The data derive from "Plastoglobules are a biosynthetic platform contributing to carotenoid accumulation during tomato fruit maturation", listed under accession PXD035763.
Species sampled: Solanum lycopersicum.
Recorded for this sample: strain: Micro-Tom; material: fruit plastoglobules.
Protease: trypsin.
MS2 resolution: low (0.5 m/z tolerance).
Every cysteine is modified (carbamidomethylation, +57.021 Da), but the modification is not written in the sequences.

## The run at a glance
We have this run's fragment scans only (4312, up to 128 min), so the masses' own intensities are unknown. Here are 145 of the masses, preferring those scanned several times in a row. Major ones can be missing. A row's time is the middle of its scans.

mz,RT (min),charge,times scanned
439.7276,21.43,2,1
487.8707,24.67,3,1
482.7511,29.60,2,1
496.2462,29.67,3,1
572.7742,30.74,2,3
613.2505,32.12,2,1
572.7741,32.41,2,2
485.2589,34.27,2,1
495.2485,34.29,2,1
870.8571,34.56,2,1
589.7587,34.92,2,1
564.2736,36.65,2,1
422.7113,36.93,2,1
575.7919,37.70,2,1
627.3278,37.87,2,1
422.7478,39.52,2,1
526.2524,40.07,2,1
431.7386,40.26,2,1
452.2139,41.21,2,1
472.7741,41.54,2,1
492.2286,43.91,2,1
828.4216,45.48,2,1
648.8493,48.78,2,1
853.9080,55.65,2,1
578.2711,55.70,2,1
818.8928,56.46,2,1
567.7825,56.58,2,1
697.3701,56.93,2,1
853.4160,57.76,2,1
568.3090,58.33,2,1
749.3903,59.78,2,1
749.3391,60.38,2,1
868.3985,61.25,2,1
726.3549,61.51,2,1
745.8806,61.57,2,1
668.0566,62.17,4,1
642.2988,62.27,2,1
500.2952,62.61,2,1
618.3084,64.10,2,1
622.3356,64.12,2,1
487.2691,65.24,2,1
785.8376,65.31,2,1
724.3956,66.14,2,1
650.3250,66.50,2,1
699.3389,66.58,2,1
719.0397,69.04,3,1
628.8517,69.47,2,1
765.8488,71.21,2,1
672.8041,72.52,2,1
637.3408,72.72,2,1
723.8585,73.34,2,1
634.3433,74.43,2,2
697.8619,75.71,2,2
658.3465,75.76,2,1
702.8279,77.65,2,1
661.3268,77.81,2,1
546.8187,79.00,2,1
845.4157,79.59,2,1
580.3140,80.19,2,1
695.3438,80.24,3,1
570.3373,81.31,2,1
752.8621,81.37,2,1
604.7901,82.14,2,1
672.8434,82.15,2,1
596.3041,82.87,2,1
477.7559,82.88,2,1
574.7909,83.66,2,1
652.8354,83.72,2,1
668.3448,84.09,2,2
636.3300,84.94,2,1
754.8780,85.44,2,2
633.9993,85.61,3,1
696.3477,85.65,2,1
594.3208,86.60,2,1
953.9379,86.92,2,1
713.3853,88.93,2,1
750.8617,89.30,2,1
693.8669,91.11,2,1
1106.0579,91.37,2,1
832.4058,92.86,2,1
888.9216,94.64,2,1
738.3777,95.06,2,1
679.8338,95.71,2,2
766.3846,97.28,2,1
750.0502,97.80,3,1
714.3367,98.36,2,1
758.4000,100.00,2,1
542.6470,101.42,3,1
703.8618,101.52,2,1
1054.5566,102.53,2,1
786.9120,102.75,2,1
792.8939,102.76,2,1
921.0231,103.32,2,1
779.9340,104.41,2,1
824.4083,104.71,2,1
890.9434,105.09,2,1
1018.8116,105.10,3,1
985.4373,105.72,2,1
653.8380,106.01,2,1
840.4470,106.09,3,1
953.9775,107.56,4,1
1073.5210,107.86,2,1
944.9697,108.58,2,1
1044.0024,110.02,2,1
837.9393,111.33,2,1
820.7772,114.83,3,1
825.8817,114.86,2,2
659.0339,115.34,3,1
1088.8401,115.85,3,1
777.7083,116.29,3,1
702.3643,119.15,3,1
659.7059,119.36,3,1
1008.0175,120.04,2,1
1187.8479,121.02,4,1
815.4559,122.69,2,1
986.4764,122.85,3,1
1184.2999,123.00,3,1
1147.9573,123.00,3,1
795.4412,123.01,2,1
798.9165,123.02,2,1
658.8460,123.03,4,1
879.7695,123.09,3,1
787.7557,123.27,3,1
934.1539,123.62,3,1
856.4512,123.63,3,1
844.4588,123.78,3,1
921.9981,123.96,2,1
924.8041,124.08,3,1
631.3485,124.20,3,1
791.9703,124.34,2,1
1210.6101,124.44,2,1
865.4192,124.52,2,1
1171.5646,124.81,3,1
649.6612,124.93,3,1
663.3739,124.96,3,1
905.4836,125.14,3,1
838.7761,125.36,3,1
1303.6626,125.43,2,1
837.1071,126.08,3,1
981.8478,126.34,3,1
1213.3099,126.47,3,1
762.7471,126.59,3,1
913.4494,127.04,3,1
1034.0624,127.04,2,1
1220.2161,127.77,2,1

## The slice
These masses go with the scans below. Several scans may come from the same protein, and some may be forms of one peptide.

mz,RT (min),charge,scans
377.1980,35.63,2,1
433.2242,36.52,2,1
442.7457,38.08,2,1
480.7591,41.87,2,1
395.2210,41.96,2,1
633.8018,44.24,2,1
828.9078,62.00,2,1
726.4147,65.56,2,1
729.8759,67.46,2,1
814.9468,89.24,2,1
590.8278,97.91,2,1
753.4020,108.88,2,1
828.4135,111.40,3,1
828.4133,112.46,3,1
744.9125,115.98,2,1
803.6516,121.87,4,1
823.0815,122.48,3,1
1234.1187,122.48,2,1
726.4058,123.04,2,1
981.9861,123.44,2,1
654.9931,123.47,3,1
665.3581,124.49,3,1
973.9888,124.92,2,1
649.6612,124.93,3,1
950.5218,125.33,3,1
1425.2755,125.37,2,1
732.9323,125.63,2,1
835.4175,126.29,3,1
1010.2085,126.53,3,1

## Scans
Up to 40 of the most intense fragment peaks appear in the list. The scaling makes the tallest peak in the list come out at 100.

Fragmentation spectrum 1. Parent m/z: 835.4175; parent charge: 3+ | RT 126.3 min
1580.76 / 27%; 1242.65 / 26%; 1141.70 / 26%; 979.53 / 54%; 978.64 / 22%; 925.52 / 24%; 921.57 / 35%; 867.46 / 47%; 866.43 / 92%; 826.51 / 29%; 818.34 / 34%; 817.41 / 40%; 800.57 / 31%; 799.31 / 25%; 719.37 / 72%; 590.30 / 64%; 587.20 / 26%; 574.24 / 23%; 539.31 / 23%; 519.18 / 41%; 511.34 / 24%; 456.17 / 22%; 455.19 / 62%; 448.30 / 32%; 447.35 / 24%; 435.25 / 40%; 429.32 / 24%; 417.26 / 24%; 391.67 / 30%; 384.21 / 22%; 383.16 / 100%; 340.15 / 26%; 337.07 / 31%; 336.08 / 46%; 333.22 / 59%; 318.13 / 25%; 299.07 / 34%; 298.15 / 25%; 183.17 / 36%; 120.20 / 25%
Ion assignments: 333.22 y(3) +GTR; 448.30 y(4) +D; 519.18 y(5) +A; 590.30 y(6) +A; 719.37 y(7) +E; 866.43 y(8) +F; 979.53 y(9) +L; 1580.76 y(14); 336.08 b(3) +STF; 435.25 b(4) +V; 511.34 b(10)^2+; 318.13 b(3)-H2O; 417.26 b(4)-H2O; 120.20 imm(F); 867.46 y(8) isotope
Sequences that fit:
1. STFVIGYGVPLEDFLFEAADGTR, 0.99

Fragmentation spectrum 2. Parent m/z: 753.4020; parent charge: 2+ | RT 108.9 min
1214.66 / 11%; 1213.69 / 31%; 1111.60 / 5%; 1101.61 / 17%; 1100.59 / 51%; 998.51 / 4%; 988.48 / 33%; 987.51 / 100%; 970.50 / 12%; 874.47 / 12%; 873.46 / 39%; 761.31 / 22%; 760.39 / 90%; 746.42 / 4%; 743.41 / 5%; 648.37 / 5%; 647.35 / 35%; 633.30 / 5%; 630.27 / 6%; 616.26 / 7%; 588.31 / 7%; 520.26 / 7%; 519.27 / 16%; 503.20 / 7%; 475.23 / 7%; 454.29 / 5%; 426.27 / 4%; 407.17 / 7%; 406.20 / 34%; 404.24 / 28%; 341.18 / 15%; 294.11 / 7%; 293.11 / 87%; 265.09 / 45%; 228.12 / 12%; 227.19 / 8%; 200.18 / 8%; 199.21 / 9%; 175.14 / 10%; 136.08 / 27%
Ion assignments: 175.14 y(1) +R; 404.24 y(3) +TQ; 647.35 y(5) +QD; 760.39 y(6) +I; 873.46 y(7) +I; 987.51 y(8) +N; 1100.59 y(9) +L; 1213.69 y(10) +L; 293.11 b(2) +YE; 406.20 b(3) +L; 633.30 b(5) +LN; 746.42 b(6) +I; 630.27 y(5)-NH3; 743.41 y(6)-NH3; 616.26 b(5)-NH3; 265.09 a(2); 519.27 y(4) or b(4); 970.50 b(8)-NH3 or y(8)-NH3; 407.17 b(3) isotope; 648.37 y(5) isotope; 761.31 y(6) isotope; 874.47 y(7) isotope; 988.48 y(8) isotope; 1101.61 y(9) isotope; 1214.66 y(10) isotope
Sequences that fit:
1. YELLNIIQDTQR, 0.99

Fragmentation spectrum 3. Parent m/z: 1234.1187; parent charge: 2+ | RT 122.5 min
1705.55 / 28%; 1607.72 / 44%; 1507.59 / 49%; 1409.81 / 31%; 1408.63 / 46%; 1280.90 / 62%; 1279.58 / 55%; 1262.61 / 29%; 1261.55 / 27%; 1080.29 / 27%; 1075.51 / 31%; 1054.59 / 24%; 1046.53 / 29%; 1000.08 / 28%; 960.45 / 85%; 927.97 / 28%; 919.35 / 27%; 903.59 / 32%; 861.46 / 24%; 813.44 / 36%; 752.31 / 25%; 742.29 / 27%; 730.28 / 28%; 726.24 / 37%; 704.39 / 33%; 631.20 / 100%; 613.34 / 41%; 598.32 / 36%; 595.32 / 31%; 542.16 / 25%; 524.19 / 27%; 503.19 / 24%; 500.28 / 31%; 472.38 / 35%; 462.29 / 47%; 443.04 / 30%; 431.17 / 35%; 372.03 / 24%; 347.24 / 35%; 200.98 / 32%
Ion assignments: 347.24 y(3) +LSK; 462.29 y(4) +D; 704.39 y(6) +EI; 1075.51 y(10); 1279.58 y(12) +GF; 1408.63 y(13) +E; 919.35 y(17)^2+; 431.17 b(4); 631.20 b(6) +EA; 861.46 b(8) +MV; 1261.55 y(12)-H2O; 1262.61 y(12)-NH3; 542.16 b(5)-H2O; 960.45 y(9) or b(9); 1507.59 y(14) or b(14); 1409.81 y(13) isotope
Sequences that fit:
1. STIEEAMVVVEGFDAGKEIDLSK, 0.99

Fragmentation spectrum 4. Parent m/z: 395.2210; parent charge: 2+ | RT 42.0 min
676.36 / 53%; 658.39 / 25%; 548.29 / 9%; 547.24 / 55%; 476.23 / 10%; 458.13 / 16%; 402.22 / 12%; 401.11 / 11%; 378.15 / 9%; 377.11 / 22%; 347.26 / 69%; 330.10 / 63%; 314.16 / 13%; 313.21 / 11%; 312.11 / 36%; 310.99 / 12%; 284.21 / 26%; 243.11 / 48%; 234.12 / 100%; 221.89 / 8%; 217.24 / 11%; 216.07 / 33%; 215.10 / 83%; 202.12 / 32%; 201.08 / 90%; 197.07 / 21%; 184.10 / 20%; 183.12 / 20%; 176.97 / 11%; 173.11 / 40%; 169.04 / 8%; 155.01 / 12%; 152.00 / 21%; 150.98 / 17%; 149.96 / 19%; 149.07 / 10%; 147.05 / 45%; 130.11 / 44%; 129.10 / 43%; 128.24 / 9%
Ion assignments: 147.05 y(1) +K; 234.12 y(2) +S; 347.26 y(3) +L; 476.23 y(4) +E; 547.24 y(5) +A; 676.36 y(6) +E; 243.11 b(2) +IE; 314.16 b(3) +A; 129.10 y(1)-H2O; 215.10 a(2); 548.29 y(5) isotope
Sequences that fit:
1. IEAELSK, 0.90

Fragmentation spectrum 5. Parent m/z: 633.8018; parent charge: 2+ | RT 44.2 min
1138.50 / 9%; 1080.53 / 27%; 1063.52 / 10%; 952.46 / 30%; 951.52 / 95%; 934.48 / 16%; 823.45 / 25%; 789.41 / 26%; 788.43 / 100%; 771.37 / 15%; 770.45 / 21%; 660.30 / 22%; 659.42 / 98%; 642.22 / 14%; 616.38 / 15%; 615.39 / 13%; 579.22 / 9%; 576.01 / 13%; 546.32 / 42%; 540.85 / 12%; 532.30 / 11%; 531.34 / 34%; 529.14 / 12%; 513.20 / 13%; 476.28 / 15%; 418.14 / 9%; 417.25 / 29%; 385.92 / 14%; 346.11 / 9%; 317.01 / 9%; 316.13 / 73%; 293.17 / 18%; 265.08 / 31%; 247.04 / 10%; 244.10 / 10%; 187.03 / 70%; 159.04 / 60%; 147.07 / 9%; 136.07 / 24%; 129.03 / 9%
Ion assignments: 147.07 y(1) +K; 417.25 y(3) +NR; 546.32 y(4) +E; 659.42 y(5) +L; 788.43 y(6) +E; 951.52 y(7) +Y; 476.28 y(7)^2+; 1080.53 y(8) +E; 540.85 y(8)^2+; 187.03 b(2) +DA; 316.13 b(3) +E; 129.03 y(1)-H2O; 770.45 y(6)-H2O; 385.92 y(6)-H2O^2+; 934.48 y(7)-NH3; 1063.52 y(8)-NH3; 159.04 a(2); 136.07 imm(Y); 418.14 y(3) isotope; 660.30 y(5) isotope; 789.41 y(6) isotope; 952.46 y(7) isotope
Sequences that fit:
1. DAEYELENRK, 0.99

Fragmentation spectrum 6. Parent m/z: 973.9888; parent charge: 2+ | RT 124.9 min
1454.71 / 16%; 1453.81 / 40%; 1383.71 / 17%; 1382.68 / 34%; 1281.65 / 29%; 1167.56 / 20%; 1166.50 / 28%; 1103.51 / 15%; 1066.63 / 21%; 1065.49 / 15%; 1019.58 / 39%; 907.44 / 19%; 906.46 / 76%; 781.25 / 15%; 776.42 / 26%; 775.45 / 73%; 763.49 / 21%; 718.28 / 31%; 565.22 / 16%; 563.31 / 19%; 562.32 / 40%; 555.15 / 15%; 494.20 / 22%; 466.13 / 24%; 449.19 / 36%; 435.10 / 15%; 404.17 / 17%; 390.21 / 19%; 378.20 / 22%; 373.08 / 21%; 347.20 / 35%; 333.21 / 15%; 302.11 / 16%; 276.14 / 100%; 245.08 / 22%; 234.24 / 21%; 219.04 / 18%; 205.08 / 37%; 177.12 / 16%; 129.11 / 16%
Ion assignments: 234.24 y(2) +SK; 333.21 y(3) +V; 404.17 y(4) +A; 562.32 y(6) +SA; 718.28 y(8) +GV; 775.45 y(9) +G; 906.46 y(10) +M; 1019.58 y(11) +L; 1166.50 y(12) +F; 1281.65 y(13) +D; 1382.68 y(14) +T; 1453.81 y(15) +A; 205.08 b(2) +GF; 276.14 b(3) +A; 347.20 b(4) +A; 494.20 b(5) +F; 565.22 b(6) +A; 781.25 b(8) +TD; 129.11 y(1)-H2O; 763.49 b(8)-H2O; 177.12 a(2); 563.31 y(6) isotope; 776.42 y(9) isotope; 907.44 y(10) isotope; 1167.56 y(12) isotope; 1383.71 y(14) isotope
Sequences that fit:
1. GFAAFATDFLMGGVSAAVSK, 0.99

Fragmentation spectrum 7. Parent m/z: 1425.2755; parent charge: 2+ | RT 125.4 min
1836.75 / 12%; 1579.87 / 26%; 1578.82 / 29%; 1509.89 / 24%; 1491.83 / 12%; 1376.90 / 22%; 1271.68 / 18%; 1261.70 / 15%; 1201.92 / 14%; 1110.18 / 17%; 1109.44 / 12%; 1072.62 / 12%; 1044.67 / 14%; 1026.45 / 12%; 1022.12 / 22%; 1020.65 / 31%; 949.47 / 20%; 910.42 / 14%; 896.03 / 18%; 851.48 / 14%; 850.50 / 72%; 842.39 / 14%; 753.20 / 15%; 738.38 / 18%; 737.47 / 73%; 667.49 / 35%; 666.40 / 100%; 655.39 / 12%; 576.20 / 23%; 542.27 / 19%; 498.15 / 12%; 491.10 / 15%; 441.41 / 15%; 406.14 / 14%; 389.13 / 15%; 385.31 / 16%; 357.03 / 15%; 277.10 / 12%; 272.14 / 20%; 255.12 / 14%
Ion assignments: 272.14 y(2) +PR; 385.31 y(3) +L; 666.40 y(6) +PAI; 737.47 y(7) +A; 850.50 y(8) +I; 949.47 y(9) +V; 1020.65 y(10) +A; 1261.70 y(12) +LQ; 1376.90 y(13) +D; 1491.83 y(14) +D; 1578.82 y(15) +S; 277.10 b(2) +FE; 406.14 b(3) +E; 576.20 b(5) +IG; 1044.67 b(9); 1271.68 b(11) +NI; 255.12 y(2)-NH3; 389.13 b(3)-NH3; 1026.45 b(9)-H2O; 667.49 y(6) isotope; 738.38 y(7) isotope; 851.48 y(8) isotope; 1579.87 y(15) isotope
Sequences that fit:
1. FEEIGLQNINISDDLQAVIAPAILPR, 0.99

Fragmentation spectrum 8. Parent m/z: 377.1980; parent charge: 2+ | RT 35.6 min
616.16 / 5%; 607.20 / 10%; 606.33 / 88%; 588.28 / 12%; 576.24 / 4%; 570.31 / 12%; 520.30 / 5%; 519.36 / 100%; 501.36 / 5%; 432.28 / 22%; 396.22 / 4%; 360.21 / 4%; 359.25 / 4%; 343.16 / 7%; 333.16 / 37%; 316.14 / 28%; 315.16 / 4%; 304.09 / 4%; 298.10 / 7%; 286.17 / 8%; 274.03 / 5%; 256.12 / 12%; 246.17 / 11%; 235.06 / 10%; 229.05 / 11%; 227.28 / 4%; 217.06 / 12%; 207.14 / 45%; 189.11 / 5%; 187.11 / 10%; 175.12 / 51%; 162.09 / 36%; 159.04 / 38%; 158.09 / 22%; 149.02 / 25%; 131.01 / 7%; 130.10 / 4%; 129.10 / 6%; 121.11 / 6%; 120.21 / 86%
Ion assignments: 175.12 y(1) +R; 246.17 y(2) +A; 333.16 y(3) +S; 432.28 y(4) +V; 519.36 y(5) +S; 606.33 y(6) +S; 235.06 b(2) +FS; 158.09 y(1)-NH3; 229.05 y(2)-NH3; 315.16 y(3)-H2O; 316.14 y(3)-NH3; 501.36 y(5)-H2O; 588.28 y(6)-H2O; 217.06 b(2)-H2O; 304.09 b(3)-H2O; 207.14 a(2); 520.30 y(5) isotope; 607.20 y(6) isotope
Sequences that fit:
1. FSSVSAR, 0.99

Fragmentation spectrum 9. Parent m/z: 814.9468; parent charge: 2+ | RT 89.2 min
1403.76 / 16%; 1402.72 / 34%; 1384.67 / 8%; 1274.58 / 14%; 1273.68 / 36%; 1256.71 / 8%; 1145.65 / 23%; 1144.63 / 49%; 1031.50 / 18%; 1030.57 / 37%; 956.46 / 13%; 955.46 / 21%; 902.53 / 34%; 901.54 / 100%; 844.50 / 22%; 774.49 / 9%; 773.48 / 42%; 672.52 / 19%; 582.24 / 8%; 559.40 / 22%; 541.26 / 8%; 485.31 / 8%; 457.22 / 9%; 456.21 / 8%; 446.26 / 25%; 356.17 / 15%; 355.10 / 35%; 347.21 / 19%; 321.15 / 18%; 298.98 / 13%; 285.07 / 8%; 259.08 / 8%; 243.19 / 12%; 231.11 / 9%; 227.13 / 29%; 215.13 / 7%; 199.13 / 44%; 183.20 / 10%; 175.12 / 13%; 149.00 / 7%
Ion assignments: 175.12 y(1) +R; 347.21 y(3) +TA; 446.26 y(4) +V; 559.40 y(5) +I; 672.52 y(6) +L; 773.48 y(7) +T; 844.50 y(8) +A; 901.54 y(9) +G; 1030.57 y(10) +E; 1144.63 y(11) +N; 1273.68 y(12) +E; 1402.72 y(13) +E; 227.13 b(2) +LL; 356.17 b(3) +E; 485.31 b(4) +E; 541.26 y(5)-H2O; 1256.71 y(12)-NH3; 1384.67 y(13)-H2O; 582.24 b(5)-NH3; 199.13 a(2); 457.22 a(4); 774.49 y(7) isotope; 902.53 y(9) isotope; 1031.50 y(10) isotope; 1145.65 y(11) isotope; 1274.58 y(12) isotope; 1403.76 y(13) isotope
Sequences that fit:
1. LLEENEGATLIVTAR, 0.99

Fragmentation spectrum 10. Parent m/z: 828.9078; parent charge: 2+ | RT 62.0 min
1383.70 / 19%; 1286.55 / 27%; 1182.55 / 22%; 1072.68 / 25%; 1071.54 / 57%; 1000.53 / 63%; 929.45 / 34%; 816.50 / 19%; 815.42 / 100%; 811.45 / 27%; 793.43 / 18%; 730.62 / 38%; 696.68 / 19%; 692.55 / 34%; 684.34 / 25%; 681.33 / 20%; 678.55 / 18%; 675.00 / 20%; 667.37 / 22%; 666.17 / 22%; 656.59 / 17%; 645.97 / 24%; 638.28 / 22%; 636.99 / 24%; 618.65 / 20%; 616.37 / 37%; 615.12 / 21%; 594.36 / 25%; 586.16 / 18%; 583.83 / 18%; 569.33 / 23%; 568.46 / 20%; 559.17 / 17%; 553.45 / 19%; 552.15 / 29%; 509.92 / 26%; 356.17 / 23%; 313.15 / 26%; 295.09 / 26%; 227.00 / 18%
Ion assignments: 815.42 y(7); 929.45 y(8) +N; 1000.53 y(9) +A; 1071.54 y(10) +A; 1286.55 y(12) +SQ; 1383.70 y(13) +P; 692.55 y(13)^2+; 586.16 b(6); 1182.55 y(11)-NH3; 569.33 b(6)-NH3; 816.50 y(7) isotope; 1072.68 y(10) isotope
Sequences that fit:
1. SGEPSQAANPEELTVK, 0.90

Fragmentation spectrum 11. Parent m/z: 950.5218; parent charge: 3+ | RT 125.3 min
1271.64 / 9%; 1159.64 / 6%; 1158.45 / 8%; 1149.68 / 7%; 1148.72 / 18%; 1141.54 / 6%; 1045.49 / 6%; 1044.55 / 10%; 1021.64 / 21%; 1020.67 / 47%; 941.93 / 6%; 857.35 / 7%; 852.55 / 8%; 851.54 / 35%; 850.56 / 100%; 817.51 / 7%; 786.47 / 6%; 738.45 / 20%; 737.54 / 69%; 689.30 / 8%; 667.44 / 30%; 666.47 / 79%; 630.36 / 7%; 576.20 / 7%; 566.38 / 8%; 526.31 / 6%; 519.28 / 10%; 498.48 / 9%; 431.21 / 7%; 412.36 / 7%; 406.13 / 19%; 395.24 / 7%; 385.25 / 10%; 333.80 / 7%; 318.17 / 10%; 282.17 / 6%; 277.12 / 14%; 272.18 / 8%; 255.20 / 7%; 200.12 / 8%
Same neutral mass as scan 7, at another charge and at about the same time. The peaks in common include scan 7's b(5), b(9), b(11), y(2), y(3), y(6), y(8) and y(10).
Ion assignments: 272.18 y(2) +PR; 385.25 y(3) +L; 498.48 y(4) +I; 666.47 y(6) +PA; 333.80 y(6)^2+; 850.56 y(8) +IA; 1020.67 y(10) +AV; 1148.72 y(11) +Q; 277.12 b(2) +FE; 406.13 b(3) +E; 519.28 b(4) +I; 576.20 b(5) +G; 689.30 b(6) +L; 817.51 b(7) +Q; 1044.55 b(9) +NI; 1158.45 b(10) +N; 1271.64 b(11) +I; 255.20 y(2)-NH3; 1141.54 b(10)-NH3; 941.93 b(17)-H2O^2+; 737.54 y(7) or b(13)^2+; 667.44 y(6) isotope; 1021.64 y(10) isotope; 1045.49 b(9) isotope; 1149.68 y(11) isotope; 1159.64 b(10) isotope
Sequences that fit:
1. FEEIGLQNINISDDLQAVIAPAILPR, 0.99

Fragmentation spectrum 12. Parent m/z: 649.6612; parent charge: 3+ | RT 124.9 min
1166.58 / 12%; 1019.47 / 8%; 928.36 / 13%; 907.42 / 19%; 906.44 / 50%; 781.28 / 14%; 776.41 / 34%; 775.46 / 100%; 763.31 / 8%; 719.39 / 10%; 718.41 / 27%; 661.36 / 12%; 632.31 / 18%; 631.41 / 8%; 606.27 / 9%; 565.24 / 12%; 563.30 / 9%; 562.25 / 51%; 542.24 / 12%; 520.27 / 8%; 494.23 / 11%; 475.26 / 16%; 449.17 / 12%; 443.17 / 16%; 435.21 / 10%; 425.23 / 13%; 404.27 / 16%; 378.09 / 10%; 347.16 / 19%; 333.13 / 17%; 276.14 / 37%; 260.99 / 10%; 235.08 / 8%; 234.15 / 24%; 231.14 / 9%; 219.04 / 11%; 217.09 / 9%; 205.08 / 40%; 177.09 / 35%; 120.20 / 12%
The same neutral mass as scan 6, at another charge and at about the same time. Shared peaks include scan 6's y(3), y(4), y(6), y(8), y(9), y(10), y(11) and y(12).
Ion assignments: 234.15 y(2) +SK; 333.13 y(3) +V; 404.27 y(4) +A; 475.26 y(5) +A; 562.25 y(6) +S; 661.36 y(7) +V; 718.41 y(8) +G; 775.46 y(9) +G; 906.44 y(10) +M; 1019.47 y(11) +L; 1166.58 y(12) +F; 205.08 b(2) +GF; 276.14 b(3) +A; 347.16 b(4) +A; 494.23 b(5) +F; 565.24 b(6) +A; 781.28 b(8) +TD; 928.36 b(9) +F; 217.09 y(2)-NH3; 632.31 y(13)-H2O^2+; 606.27 b(12)-H2O^2+; 177.09 a(2); 763.31 b(8)-H2O or b(16)-H2O^2+; 120.20 imm(F); 563.30 y(6) isotope; 719.39 y(8) isotope; 776.41 y(9) isotope; 907.42 y(10) isotope
Sequences that fit:
1. GFAAFATDFLMGGVSAAVSK, 0.99

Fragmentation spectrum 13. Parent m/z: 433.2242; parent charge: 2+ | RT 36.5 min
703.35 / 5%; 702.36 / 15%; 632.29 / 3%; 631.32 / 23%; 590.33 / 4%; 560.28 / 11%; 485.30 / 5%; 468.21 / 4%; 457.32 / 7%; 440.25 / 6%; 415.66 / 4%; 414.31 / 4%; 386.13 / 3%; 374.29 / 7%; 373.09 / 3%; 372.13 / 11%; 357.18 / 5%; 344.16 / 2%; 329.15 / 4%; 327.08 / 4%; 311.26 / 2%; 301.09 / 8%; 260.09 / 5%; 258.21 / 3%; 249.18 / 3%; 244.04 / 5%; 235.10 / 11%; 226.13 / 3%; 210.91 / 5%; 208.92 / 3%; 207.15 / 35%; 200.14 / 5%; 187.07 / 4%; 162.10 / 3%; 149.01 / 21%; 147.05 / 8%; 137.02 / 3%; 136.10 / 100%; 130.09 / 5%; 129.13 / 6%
Ion assignments: 147.05 y(1) +K; 260.09 y(2) +I; 374.29 y(3) +N; 560.28 y(5) +GE; 631.32 y(6) +A; 702.36 y(7) +A; 235.10 b(2) +YA; 129.13 y(1)-H2O; 357.18 y(3)-NH3; 485.30 y(4)-H2O; 207.15 a(2); 632.29 y(6) isotope; 703.35 y(7) isotope
Sequences that fit:
1. YAAGENIK, 0.99

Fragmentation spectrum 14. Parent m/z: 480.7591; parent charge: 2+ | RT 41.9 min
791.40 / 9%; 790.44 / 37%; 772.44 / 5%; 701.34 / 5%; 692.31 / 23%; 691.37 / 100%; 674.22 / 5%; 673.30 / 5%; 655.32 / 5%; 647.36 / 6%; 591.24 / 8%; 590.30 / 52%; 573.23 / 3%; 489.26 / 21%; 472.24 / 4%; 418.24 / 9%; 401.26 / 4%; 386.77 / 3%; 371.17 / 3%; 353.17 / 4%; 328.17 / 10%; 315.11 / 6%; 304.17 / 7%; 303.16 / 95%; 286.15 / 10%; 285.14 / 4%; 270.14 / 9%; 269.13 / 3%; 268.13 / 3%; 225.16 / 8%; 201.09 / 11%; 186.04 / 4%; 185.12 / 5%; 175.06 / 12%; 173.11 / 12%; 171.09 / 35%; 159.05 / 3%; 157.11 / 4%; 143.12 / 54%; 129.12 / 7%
Ion assignments: 175.06 y(1) +R; 303.16 y(2) +Q; 418.24 y(3) +D; 489.26 y(4) +A; 590.30 y(5) +T; 691.37 y(6) +T; 790.44 y(7) +V; 171.09 b(2) +GL; 270.14 b(3) +V; 371.17 b(4) +T; 157.11 y(1)-H2O; 285.14 y(2)-H2O; 286.15 y(2)-NH3; 401.26 y(3)-NH3; 573.23 y(5)-NH3; 673.30 y(6)-H2O; 772.44 y(7)-H2O; 353.17 b(4)-H2O; 143.12 a(2); 591.24 y(5) isotope; 692.31 y(6) isotope; 791.40 y(7) isotope
Sequences that fit:
1. GLVTTADQR, 0.99

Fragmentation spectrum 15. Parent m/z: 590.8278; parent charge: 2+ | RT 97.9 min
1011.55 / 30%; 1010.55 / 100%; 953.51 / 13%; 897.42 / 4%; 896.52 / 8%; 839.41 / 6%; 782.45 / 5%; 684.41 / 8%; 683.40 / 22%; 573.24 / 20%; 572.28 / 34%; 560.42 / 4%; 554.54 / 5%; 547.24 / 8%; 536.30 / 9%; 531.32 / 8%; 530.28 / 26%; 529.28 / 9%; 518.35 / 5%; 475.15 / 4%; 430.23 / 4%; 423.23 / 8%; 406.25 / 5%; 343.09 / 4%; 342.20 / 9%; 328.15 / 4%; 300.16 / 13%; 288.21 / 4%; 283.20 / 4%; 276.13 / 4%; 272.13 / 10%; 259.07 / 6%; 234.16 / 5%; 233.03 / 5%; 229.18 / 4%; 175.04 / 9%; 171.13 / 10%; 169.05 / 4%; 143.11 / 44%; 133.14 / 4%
Ion assignments: 175.04 y(1) +R; 276.13 y(2) +T; 423.23 y(3) +F; 536.30 y(4) +I; 683.40 y(5) +F; 782.45 y(6) +V; 839.41 y(7) +G; 896.52 y(8) +G; 953.51 y(9) +G; 1010.55 y(10) +G; 171.13 b(2) +AV; 342.20 b(5) +GGG; 259.07 y(2)-NH3; 406.25 y(3)-NH3; 518.35 y(4)-H2O; 143.11 a(2); 684.41 y(5) isotope; 897.42 y(8) isotope; 1011.55 y(10) isotope
Sequences that fit:
1. AVGGGGVFIFTR, 0.99

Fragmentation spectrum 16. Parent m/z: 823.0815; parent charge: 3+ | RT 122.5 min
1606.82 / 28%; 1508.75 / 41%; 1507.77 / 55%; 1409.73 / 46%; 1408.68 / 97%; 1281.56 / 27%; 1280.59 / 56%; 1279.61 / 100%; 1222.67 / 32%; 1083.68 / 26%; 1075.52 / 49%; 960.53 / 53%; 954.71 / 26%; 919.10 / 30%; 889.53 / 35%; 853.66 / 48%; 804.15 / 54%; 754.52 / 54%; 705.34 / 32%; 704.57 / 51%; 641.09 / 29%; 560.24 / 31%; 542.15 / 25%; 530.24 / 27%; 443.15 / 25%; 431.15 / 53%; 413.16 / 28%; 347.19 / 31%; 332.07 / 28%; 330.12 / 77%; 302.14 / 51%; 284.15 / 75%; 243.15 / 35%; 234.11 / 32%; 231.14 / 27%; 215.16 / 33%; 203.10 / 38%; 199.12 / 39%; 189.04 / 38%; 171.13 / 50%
Same neutral mass as scan 3, at another charge and at about the same time. Recurring here: scan 3's b(4), y(3), y(10), y(12), y(13) and y(17)^2+.
Ion assignments: 234.11 y(2) +SK; 347.19 y(3) +L; 889.53 y(8); 960.53 y(9) +A; 1075.52 y(10) +D; 1222.67 y(11) +F; 1279.61 y(12) +G; 1408.68 y(13) +E; 1507.77 y(14) +V; 1606.82 y(15) +V; 804.15 y(15)^2+; 853.66 y(16)^2+ +V; 919.10 y(17)^2+ +M; 954.71 y(18)^2+ +A; 1083.68 y(20)^2+ +EE; 189.04 b(2) +ST; 302.14 b(3) +I; 431.15 b(4) +E; 560.24 b(5) +E; 284.15 b(3)-H2O; 413.16 b(4)-H2O; 542.15 b(5)-H2O; 530.24 b(10)^2+ or y(15)-H2O^3+; 704.57 y(6) or y(13)^2+; 754.52 y(14)^2+ or b(14)^2+; 1280.59 y(12) isotope; 1409.73 y(13) isotope; 1508.75 y(14) isotope
Sequences that fit:
1. STIEEAMVVVEGFDAGKEIDLSK, 0.99

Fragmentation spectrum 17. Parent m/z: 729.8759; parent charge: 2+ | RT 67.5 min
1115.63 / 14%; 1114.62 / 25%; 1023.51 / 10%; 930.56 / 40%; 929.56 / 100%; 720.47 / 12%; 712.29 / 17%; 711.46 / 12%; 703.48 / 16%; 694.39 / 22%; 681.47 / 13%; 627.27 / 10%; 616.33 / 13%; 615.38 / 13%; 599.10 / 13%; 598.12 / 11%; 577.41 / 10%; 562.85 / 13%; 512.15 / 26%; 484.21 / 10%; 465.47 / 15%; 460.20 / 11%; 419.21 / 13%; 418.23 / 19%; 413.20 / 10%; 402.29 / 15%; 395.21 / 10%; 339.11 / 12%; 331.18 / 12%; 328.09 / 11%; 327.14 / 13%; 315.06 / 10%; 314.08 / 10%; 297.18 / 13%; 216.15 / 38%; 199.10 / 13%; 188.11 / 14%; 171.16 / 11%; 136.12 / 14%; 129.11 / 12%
Ion assignments: 331.18 y(3) +LAK; 418.23 y(4) +S; 703.48 y(7) +SVV; 929.56 y(9) +PE; 465.47 y(9)^2+; 1114.62 y(11) +GQ; 216.15 b(2) +NT; 402.29 b(4) +EG; 627.27 b(6) +QP; 129.11 y(1)-H2O; 199.10 b(2)-NH3; 327.14 b(3)-H2O; 512.15 b(5)-H2O; 1023.51 b(10)-H2O; 188.11 a(2); 930.56 y(9) isotope; 1115.63 y(11) isotope
Sequences that fit:
1. NTEGQPESVVSLAK, 0.99

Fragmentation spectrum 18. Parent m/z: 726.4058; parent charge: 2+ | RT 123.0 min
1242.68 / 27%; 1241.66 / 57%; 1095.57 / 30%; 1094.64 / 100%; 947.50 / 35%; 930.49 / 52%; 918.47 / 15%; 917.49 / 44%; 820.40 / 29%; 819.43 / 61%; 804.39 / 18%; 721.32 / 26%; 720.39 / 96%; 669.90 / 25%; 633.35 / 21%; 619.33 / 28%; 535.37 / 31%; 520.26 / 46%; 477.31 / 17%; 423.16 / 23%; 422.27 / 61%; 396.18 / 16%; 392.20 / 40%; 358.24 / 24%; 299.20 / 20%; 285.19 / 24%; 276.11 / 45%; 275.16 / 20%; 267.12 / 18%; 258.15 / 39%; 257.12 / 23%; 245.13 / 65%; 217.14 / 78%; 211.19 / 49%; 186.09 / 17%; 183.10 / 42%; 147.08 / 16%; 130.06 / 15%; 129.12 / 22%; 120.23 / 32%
Ion assignments: 147.08 y(1) +K; 275.16 y(2) +Q; 422.27 y(3) +F; 535.37 y(4) +I; 720.39 y(6) +GQ; 819.43 y(7) +V; 947.50 y(8) +Q; 1094.64 y(9) +F; 1241.66 y(10) +F; 669.90 y(11)^2+ +P; 211.19 b(2) +LP; 358.24 b(3) +F; 633.35 b(5) +FQ; 917.49 b(8) +VGQ; 129.12 y(1)-H2O; 257.12 y(2)-H2O; 258.15 y(2)-NH3; 930.49 y(8)-NH3; 183.10 a(2); 477.31 a(4); 120.23 imm(F); 423.16 y(3) isotope; 721.32 y(6) isotope; 820.40 y(7) isotope; 918.47 b(8) isotope; 1095.57 y(9) isotope; 1242.68 y(10) isotope
Sequences that fit:
1. LPFFQVGQIFQK, 0.99

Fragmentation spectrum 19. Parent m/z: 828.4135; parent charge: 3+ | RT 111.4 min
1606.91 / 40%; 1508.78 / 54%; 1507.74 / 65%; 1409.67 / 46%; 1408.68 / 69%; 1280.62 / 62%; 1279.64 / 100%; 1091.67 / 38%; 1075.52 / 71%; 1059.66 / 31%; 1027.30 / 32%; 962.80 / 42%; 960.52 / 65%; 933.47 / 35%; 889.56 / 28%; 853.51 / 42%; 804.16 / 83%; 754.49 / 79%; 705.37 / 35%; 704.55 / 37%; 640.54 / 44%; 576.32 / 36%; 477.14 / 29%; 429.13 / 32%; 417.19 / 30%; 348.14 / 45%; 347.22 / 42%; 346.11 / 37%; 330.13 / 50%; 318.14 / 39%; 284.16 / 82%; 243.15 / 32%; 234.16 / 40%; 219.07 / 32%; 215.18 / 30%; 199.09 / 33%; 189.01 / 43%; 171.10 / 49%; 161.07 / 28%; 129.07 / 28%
Relative to scan 16, the neutral mass is about 16.00 Da heavier. The peaks in common include scan 16's y(3), y(8), y(9), y(12), y(14), y(15), y(15)^2+ and y(16)^2+. Shifted by that mass, divided by the ion's charge: that scan's y(18)^2+ to 962.80, y(20)^2+ to 1091.67.
Ion assignments: 234.16 y(2) +SK; 347.22 y(3) +L; 889.56 y(8); 960.52 y(9) +A; 1279.64 y(12) +GFD; 640.54 y(12)^2+; 1507.74 y(14) +VE; 754.49 y(14)^2+; 1606.91 y(15) +V; 804.16 y(15)^2+; 853.51 y(16)^2+ +V; 962.80 y(18)^2+ +AM[Oxidation]; 1027.30 y(19)^2+ +E; 1091.67 y(20)^2+ +E; 189.01 b(2) +ST; 129.07 y(1)-H2O; 171.10 b(2)-H2O; 284.16 b(3)-H2O; 161.07 a(2); 1075.52 y(10) or b(10); 1408.68 y(13) or b(13); 1280.62 y(12) isotope; 1508.78 y(14) isotope
Sequences that fit:
1. STIEEAM[Oxidation]VVVEGFDAGKEIDLSK, 0.99

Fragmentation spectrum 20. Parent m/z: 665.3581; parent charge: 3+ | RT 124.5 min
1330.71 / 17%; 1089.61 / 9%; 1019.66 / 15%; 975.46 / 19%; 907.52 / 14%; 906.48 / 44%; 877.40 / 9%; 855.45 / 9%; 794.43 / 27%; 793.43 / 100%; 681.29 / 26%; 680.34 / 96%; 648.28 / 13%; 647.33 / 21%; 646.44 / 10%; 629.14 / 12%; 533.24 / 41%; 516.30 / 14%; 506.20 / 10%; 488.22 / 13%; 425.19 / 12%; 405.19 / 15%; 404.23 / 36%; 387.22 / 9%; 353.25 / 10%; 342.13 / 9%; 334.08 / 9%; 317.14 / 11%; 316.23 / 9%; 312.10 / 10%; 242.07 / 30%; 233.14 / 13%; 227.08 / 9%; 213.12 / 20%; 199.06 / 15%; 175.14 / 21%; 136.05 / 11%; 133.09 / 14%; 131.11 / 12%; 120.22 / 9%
Ion assignments: 175.14 y(1) +R; 317.14 y(3) +AA; 404.23 y(4) +S; 533.24 y(5) +E; 680.34 y(6) +F; 793.43 y(7) +L; 906.48 y(8) +I; 1019.66 y(9) +L; 1330.71 y(12) +PDV; 877.40 y(16)^2+; 242.07 b(2) +LQ; 506.20 b(4) +YT; 975.46 b(9); 516.30 y(5)-NH3; 647.33 b(6)-NH3; 387.22 b(3)-H2O or y(4)-NH3; 488.22 b(4)-H2O or b(9)^2+; 136.05 imm(Y); 681.29 y(6) isotope; 794.43 y(7) isotope; 907.52 y(8) isotope
Sequences that fit:
1. LQYTSAPDVLILFESAAR, 0.99

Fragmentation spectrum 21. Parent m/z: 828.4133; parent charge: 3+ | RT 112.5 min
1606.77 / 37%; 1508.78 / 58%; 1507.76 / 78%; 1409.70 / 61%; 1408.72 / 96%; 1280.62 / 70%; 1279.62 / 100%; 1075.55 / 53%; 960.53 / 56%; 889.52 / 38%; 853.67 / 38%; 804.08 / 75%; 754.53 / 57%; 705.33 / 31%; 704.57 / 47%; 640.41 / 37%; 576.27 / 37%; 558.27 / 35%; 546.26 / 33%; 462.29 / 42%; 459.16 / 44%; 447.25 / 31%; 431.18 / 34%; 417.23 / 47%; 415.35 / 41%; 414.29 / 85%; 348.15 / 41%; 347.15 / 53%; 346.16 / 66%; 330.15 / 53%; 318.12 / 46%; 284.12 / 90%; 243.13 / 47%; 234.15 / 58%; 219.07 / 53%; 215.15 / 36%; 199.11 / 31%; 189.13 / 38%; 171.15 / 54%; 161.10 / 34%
Same precursor as scan 19. Shared peaks include scan 19's y(9), y(12), y(12)^2+, y(14), y(14)^2+, y(15), y(15)^2+ and y(16)^2+.
Ion assignments: 234.15 y(2) +SK; 462.29 y(4) +DL; 889.52 y(8); 960.53 y(9) +A; 1279.62 y(12) +GFD; 640.41 y(12)^2+; 1507.76 y(14) +VE; 754.53 y(14)^2+; 1606.77 y(15) +V; 804.08 y(15)^2+; 853.67 y(16)^2+ +V; 189.13 b(2) +ST; 431.18 b(4) +IE; 284.12 b(3)-H2O; 161.10 a(2); 1075.55 y(10) or b(10); 1408.72 y(13) or b(13); 1280.62 y(12) isotope; 1508.78 y(14) isotope
Sequences that fit:
1. STIEEAM[Oxidation]VVVEGFDAGKEIDLSK, 0.99

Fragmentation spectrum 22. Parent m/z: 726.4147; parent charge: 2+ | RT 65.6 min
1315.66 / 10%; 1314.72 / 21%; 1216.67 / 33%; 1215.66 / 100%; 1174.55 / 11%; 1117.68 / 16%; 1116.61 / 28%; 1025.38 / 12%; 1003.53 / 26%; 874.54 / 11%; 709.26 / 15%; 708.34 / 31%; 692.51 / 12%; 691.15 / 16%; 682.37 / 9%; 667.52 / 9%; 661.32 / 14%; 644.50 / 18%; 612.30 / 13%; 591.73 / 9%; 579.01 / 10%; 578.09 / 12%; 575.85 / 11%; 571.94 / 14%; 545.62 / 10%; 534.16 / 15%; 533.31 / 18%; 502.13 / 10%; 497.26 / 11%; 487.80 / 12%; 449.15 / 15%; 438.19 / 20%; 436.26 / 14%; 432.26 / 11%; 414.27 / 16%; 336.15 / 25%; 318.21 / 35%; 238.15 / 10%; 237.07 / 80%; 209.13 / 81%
Ion assignments: 432.26 y(4); 533.31 y(5) +T; 661.32 y(6) +Q; 874.54 y(8) +NV; 438.19 y(8)^2+; 1003.53 y(9) +E; 1116.61 y(10) +L; 1215.66 y(11) +V; 1314.72 y(12) +V; 237.07 b(2) +HV; 336.15 b(3) +V; 449.15 b(4) +L; 414.27 y(4)-H2O; 318.21 b(3)-H2O; 1174.55 b(11)-H2O; 209.13 a(2); 1117.68 y(10) isotope; 1216.67 y(11) isotope; 1315.66 y(12) isotope
Sequences that fit:
1. HVVLENVQTATLK, 0.99

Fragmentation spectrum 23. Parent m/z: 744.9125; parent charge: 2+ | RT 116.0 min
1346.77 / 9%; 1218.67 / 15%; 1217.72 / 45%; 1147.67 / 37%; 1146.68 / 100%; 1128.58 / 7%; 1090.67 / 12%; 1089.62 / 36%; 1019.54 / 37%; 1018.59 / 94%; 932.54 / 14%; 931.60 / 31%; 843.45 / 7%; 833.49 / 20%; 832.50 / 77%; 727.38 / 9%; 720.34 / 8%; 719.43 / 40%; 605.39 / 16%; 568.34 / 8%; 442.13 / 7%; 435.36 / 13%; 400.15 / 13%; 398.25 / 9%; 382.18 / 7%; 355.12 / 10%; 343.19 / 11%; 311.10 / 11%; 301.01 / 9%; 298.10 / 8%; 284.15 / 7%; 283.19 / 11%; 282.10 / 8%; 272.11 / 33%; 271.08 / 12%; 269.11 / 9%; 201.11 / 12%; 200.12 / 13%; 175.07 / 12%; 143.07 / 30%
Ion assignments: 175.07 y(1) +R; 435.36 y(3) +FL; 605.39 y(5) +GL; 719.43 y(6) +N; 832.50 y(7) +L; 931.60 y(8) +V; 1018.59 y(9) +S; 1089.62 y(10) +A; 1146.68 y(11) +G; 1217.72 y(12) +A; 1346.77 y(13) +E; 143.07 b(2) +AA; 272.11 b(3) +E; 343.19 b(4) +A; 400.15 b(5) +G; 271.08 y(2)-NH3; 1128.58 y(11)-H2O; 382.18 b(5)-H2O; 720.34 y(6) isotope; 833.49 y(7) isotope; 932.54 y(8) isotope; 1019.54 y(9) isotope; 1090.67 y(10) isotope; 1147.67 y(11) isotope; 1218.67 y(12) isotope
Sequences that fit:
1. AAEAGASVLNGLFLR, 0.99

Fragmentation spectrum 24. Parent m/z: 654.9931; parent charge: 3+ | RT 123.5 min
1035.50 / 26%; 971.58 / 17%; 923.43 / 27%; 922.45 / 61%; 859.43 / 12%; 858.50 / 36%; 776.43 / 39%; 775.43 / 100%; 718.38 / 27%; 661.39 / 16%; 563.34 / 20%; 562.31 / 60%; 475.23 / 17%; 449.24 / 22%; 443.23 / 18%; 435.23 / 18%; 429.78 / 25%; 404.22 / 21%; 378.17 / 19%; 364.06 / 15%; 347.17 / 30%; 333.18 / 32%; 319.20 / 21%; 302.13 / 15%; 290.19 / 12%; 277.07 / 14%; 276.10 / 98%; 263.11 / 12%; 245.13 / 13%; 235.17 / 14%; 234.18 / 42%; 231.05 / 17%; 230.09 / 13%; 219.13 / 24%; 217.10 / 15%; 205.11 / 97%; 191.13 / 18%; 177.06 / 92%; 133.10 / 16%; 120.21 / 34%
Against scan 6, the neutral mass is about 15.99 Da heavier. Shared peaks include that scan's b(3), b(4), y(2), y(3), y(4), y(6), y(8) and y(9). Moved by the same mass: that scan's y(10) to 922.45, y(11) to 1035.50.
Ion assignments: 234.18 y(2) +SK; 333.18 y(3) +V; 404.22 y(4) +A; 475.23 y(5) +A; 562.31 y(6) +S; 661.39 y(7) +V; 718.38 y(8) +G; 775.43 y(9) +G; 922.45 y(10) +M[Oxidation]; 1035.50 y(11) +L; 205.11 b(2) +GF; 276.10 b(3) +A; 347.17 b(4) +A; 217.10 y(2)-NH3; 177.06 a(2); 319.20 a(4); 120.21 imm(F); 563.34 y(6) isotope; 776.43 y(9) isotope; 923.43 y(10) isotope
Sequences that fit:
1. GFAAFATDFLM[Oxidation]GGVSAAVSK, 0.99

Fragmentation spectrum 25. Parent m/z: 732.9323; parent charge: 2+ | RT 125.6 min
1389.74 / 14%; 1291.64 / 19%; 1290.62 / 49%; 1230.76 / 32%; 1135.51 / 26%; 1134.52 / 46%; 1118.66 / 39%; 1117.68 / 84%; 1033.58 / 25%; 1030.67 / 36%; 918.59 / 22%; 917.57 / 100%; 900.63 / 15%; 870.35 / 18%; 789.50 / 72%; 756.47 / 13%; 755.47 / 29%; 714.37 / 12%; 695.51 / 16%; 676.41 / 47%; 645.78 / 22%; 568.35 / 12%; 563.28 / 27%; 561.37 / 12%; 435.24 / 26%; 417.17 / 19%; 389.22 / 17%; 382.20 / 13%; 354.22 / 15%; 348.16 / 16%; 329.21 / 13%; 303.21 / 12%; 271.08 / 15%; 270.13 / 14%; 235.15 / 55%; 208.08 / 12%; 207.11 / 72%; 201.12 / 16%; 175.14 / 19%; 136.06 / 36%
Ion assignments: 175.14 y(1) +R; 563.28 y(4) +QFI; 789.50 y(6) +IL; 917.57 y(7) +Q; 1030.67 y(8) +L; 1117.68 y(9) +S; 1230.76 y(10) +L; 235.15 b(2) +SF; 348.16 b(3) +L; 1290.62 b(11); 270.13 y(2)-H2O; 900.63 y(7)-NH3; 417.17 b(4)-H2O; 207.11 a(2); 435.24 b(4) or y(3); 676.41 y(5) or b(6); 918.59 y(7) isotope; 1118.66 y(9) isotope; 1291.64 b(11) isotope
Sequences that fit:
1. SFLSLQILQFIR, 0.99

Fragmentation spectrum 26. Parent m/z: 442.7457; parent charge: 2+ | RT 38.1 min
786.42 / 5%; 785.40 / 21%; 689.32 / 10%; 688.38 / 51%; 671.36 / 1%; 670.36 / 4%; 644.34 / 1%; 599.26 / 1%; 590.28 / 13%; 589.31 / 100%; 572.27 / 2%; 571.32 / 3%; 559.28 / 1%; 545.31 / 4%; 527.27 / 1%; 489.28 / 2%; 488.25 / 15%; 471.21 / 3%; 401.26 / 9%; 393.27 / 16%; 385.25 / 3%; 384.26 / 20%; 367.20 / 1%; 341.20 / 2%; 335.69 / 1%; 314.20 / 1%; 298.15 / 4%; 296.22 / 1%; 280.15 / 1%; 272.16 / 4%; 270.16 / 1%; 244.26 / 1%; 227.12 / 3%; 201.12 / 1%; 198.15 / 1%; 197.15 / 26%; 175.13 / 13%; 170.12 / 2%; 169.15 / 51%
Ion assignments: 175.13 y(1) +R; 401.26 y(3) +PE; 488.25 y(4) +S; 589.31 y(5) +T; 688.38 y(6) +V; 785.40 y(7) +P; 393.27 y(7)^2+; 197.15 b(2) +VP; 471.21 y(4)-NH3; 571.32 y(5)-H2O; 670.36 y(6)-H2O; 169.15 a(2); 384.26 y(3)-NH3 or y(7)-H2O^2+; 489.28 y(4) isotope; 590.28 y(5) isotope; 689.32 y(6) isotope; 786.42 y(7) isotope
Sequences that fit:
1. VPVTSPER, 0.99

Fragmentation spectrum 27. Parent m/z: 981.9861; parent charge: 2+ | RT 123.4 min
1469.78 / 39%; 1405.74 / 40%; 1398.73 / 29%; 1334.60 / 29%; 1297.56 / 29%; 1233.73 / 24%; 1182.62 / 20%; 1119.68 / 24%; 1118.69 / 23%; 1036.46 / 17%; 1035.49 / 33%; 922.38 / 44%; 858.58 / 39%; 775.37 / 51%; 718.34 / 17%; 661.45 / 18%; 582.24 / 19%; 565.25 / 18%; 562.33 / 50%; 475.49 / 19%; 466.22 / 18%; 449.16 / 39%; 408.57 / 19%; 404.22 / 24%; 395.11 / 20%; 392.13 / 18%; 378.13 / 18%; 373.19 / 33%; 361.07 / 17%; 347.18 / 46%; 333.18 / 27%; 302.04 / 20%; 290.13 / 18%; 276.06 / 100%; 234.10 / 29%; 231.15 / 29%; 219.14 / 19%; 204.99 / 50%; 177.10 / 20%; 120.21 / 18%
The same neutral mass as scan 24, at another charge and at about the same time. Shared peaks include that scan's y(3), y(4), y(6), y(7), y(8), y(9), y(10) and y(11).
Ion assignments: 234.10 y(2) +SK; 333.18 y(3) +V; 404.22 y(4) +A; 562.33 y(6) +SA; 661.45 y(7) +V; 718.34 y(8) +G; 775.37 y(9) +G; 922.38 y(10) +M[Oxidation]; 1035.49 y(11) +L; 1182.62 y(12) +F; 1297.56 y(13) +D; 1398.73 y(14) +T; 1469.78 y(15) +A; 204.99 b(2) +GF; 276.06 b(3) +A; 347.18 b(4) +A; 565.25 b(6) +FA; 177.10 a(2); 466.22 a(5); 120.21 imm(F); 1036.46 y(11) isotope
Sequences that fit:
1. GFAAFATDFLM[Oxidation]GGVSAAVSK, 0.99

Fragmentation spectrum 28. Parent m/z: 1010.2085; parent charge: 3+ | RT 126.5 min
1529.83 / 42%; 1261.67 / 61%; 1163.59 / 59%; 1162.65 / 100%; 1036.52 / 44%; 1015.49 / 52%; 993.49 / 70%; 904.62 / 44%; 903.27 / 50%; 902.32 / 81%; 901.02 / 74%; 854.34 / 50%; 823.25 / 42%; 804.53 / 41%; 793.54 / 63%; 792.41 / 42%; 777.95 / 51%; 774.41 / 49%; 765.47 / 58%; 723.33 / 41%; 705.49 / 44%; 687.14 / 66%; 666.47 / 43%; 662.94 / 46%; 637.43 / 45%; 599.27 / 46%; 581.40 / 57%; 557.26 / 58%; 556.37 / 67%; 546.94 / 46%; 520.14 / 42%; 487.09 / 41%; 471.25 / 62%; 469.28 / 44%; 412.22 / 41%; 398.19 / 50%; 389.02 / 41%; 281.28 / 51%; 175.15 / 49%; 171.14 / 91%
Ion assignments: 175.15 y(1) +R; 556.37 y(4) +PFH; 774.41 y(6) +SM; 902.32 y(7) +Q; 1015.49 y(8) +I; 1162.65 y(9) +F; 1261.67 y(10) +V; 793.54 y(14)^2+; 1036.52 y(19)^2+; 171.14 a(2); 903.27 y(7) isotope; 1163.59 y(9) isotope
Sequences that fit:
1. VVFGNDNLVTAVLTGPGIVFIQSMPFHR, 0.90

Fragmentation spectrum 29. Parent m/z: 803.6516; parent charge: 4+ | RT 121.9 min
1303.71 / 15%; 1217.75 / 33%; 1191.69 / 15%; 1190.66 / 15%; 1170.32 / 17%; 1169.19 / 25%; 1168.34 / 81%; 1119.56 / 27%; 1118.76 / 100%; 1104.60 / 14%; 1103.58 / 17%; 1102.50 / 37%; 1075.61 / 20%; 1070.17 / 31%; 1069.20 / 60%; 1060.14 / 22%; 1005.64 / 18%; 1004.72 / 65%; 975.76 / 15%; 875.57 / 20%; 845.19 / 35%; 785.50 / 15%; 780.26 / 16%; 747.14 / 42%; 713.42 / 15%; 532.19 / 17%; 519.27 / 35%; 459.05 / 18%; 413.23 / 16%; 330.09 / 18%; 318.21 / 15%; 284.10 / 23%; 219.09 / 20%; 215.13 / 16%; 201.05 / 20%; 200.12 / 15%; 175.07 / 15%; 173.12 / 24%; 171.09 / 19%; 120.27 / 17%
Compared with scan 19, the neutral mass is about 728.36 Da heavier. Moved by the same mass, divided by the ion's charge: that scan's y(12)^2+ to 1004.72 (y(18)^2+ here), y(14)^2+ to 1118.76 (y(20)^2+ here), y(15)^2+ to 1168.34 (y(21)^2+ here), y(16)^2+ to 1217.75 (y(22)^2+ here).
Ion assignments: 175.07 y(1) +R; 519.27 y(4) +GTW; 747.14 y(6) +LD; 875.57 y(7) +K; 1190.66 y(10) +DLS; 1303.71 y(11) +I; 845.19 y(15)^2+; 1004.72 y(18)^2+ +GFD; 713.42 y(19)^3+ +E; 1118.76 y(20)^2+ +V; 1168.34 y(21)^2+ +V; 1217.75 y(22)^2+ +V; 171.09 b(2)-H2O; 284.10 b(3)-H2O; 413.23 b(4)-H2O; 532.19 a(5); 1060.14 b(20)-H2O^2+ or y(19)-H2O^2+; 1069.20 y(19)^2+ or b(20)^2+; 1075.61 y(9) or b(10); 120.27 imm(F)
Sequences that fit:
1. STIEEAM[Oxidation]VVVEGFDAGKEIDLSKLDGTWR, 0.99

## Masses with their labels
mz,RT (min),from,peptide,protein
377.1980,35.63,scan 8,FSSVSAR,Plastid lipid-associated protein/fibrillin conserved domain-containing protein (A0A3Q7HS54)
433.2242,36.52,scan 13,YAAGENIK,V-type proton ATPase subunit D (A0A3Q7F0I2)
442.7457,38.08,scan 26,VPVTSPER,Plastid lipid-associated protein/fibrillin conserved domain-containing protein (A0A3Q7HS54)
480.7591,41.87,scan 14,GLVTTADQR,Plastid lipid-associated protein/fibrillin conserved domain-containing protein (A0A3Q7HS54)
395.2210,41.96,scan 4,IEAELSK,-
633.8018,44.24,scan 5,DAEYELENRK,Plastid lipid-associated protein/fibrillin conserved domain-containing protein (A0A3Q7HS54)
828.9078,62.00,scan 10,SGEPSQAANPEELTVK,ZZ-type domain-containing protein (A0A3Q7HUM2)
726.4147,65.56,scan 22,HVVLENVQTATLK,V-type proton ATPase subunit D (A0A3Q7F0I2)
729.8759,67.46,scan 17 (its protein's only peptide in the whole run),NTEGQPESVVSLAK,Malic enzyme (A0A3Q7EKQ6) (rests on one peptide)
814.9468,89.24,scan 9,LLEENEGATLIVTAR,Plastid lipid-associated protein/fibrillin conserved domain-containing protein (A0A3Q7HS54)
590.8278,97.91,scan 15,AVGGGGVFIFTR,Plastid lipid-associated protein/fibrillin conserved domain-containing protein (A0A3Q7HS54)
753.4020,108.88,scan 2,YELLNIIQDTQR,Plastid lipid-associated protein/fibrillin conserved domain-containing protein (A0A3Q7HS54)
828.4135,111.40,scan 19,STIEEAM[Oxidation]VVVEGFDAGKEIDLSK,Plastid lipid-associated protein/fibrillin conserved domain-containing protein (A0A3Q7HS54)
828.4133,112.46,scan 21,STIEEAM[Oxidation]VVVEGFDAGKEIDLSK,Plastid lipid-associated protein/fibrillin conserved domain-containing protein (A0A3Q7HS54)
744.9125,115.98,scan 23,AAEAGASVLNGLFLR,"Geranylgeranyl diphosphate reductase, chloroplastic (A0A3Q7FSD7)"
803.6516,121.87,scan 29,STIEEAM[Oxidation]VVVEGFDAGKEIDLSKLDGTWR,Plastid lipid-associated protein/fibrillin conserved domain-containing protein (A0A3Q7HS54)
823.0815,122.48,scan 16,STIEEAMVVVEGFDAGKEIDLSK,Plastid lipid-associated protein/fibrillin conserved domain-containing protein (A0A3Q7HS54)
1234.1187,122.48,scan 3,STIEEAMVVVEGFDAGKEIDLSK,Plastid lipid-associated protein/fibrillin conserved domain-containing protein (A0A3Q7HS54)
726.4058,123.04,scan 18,LPFFQVGQIFQK,Plastid lipid-associated protein/fibrillin conserved domain-containing protein (A0A3Q7HS54)
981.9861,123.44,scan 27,GFAAFATDFLM[Oxidation]GGVSAAVSK,ADP/ATP translocase (A0A3Q7JN23)
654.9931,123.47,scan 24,GFAAFATDFLM[Oxidation]GGVSAAVSK,ADP/ATP translocase (A0A3Q7JN23)
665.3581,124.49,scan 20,LQYTSAPDVLILFESAAR,Plastid lipid-associated protein/fibrillin conserved domain-containing protein (A0A3Q7HS54)
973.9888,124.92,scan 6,GFAAFATDFLMGGVSAAVSK,ADP/ATP translocase (A0A3Q7JN23)
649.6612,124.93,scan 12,GFAAFATDFLMGGVSAAVSK,ADP/ATP translocase (A0A3Q7JN23)
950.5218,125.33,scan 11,FEEIGLQNINISDDLQAVIAPAILPR,Plastid lipid-associated protein/fibrillin conserved domain-containing protein (A0A3Q7HS54)
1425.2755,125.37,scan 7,FEEIGLQNINISDDLQAVIAPAILPR,Plastid lipid-associated protein/fibrillin conserved domain-containing protein (A0A3Q7HS54)
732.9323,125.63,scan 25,SFLSLQILQFIR,Plastid lipid-associated protein/fibrillin conserved domain-containing protein (A0A3Q7HS54)
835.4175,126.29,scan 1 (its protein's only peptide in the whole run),STFVIGYGVPLEDFLFEAADGTR,Dolichyl-diphosphooligosaccharide--protein glycosyltransferase subunit 1 (A0A3Q7HHX7) (rests on one peptide)
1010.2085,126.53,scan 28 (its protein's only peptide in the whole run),VVFGNDNLVTAVLTGPGIVFIQSMPFHR,Uncharacterized protein (A0A3Q7HKL2) (rests on one peptide)

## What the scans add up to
- Scans 2, 3, 5, 7, 8, 9, 11, 14, 15, 16, 18, 19, 20, 21, 25, 26 and 29: 13 peptides of Plastid lipid-associated protein/fibrillin conserved domain-containing protein (LOC101264541, A0A3Q7HS54). These scans cover residues 48-137, 160-181, 187-224, 230-237 and 258-269 of its 275 residues.
- Scans 13 and 22: 2 peptides of V-type proton ATPase subunit D (LOC101246756, A0A3Q7F0I2). These scans cover residues 75-95 of its 261 residues.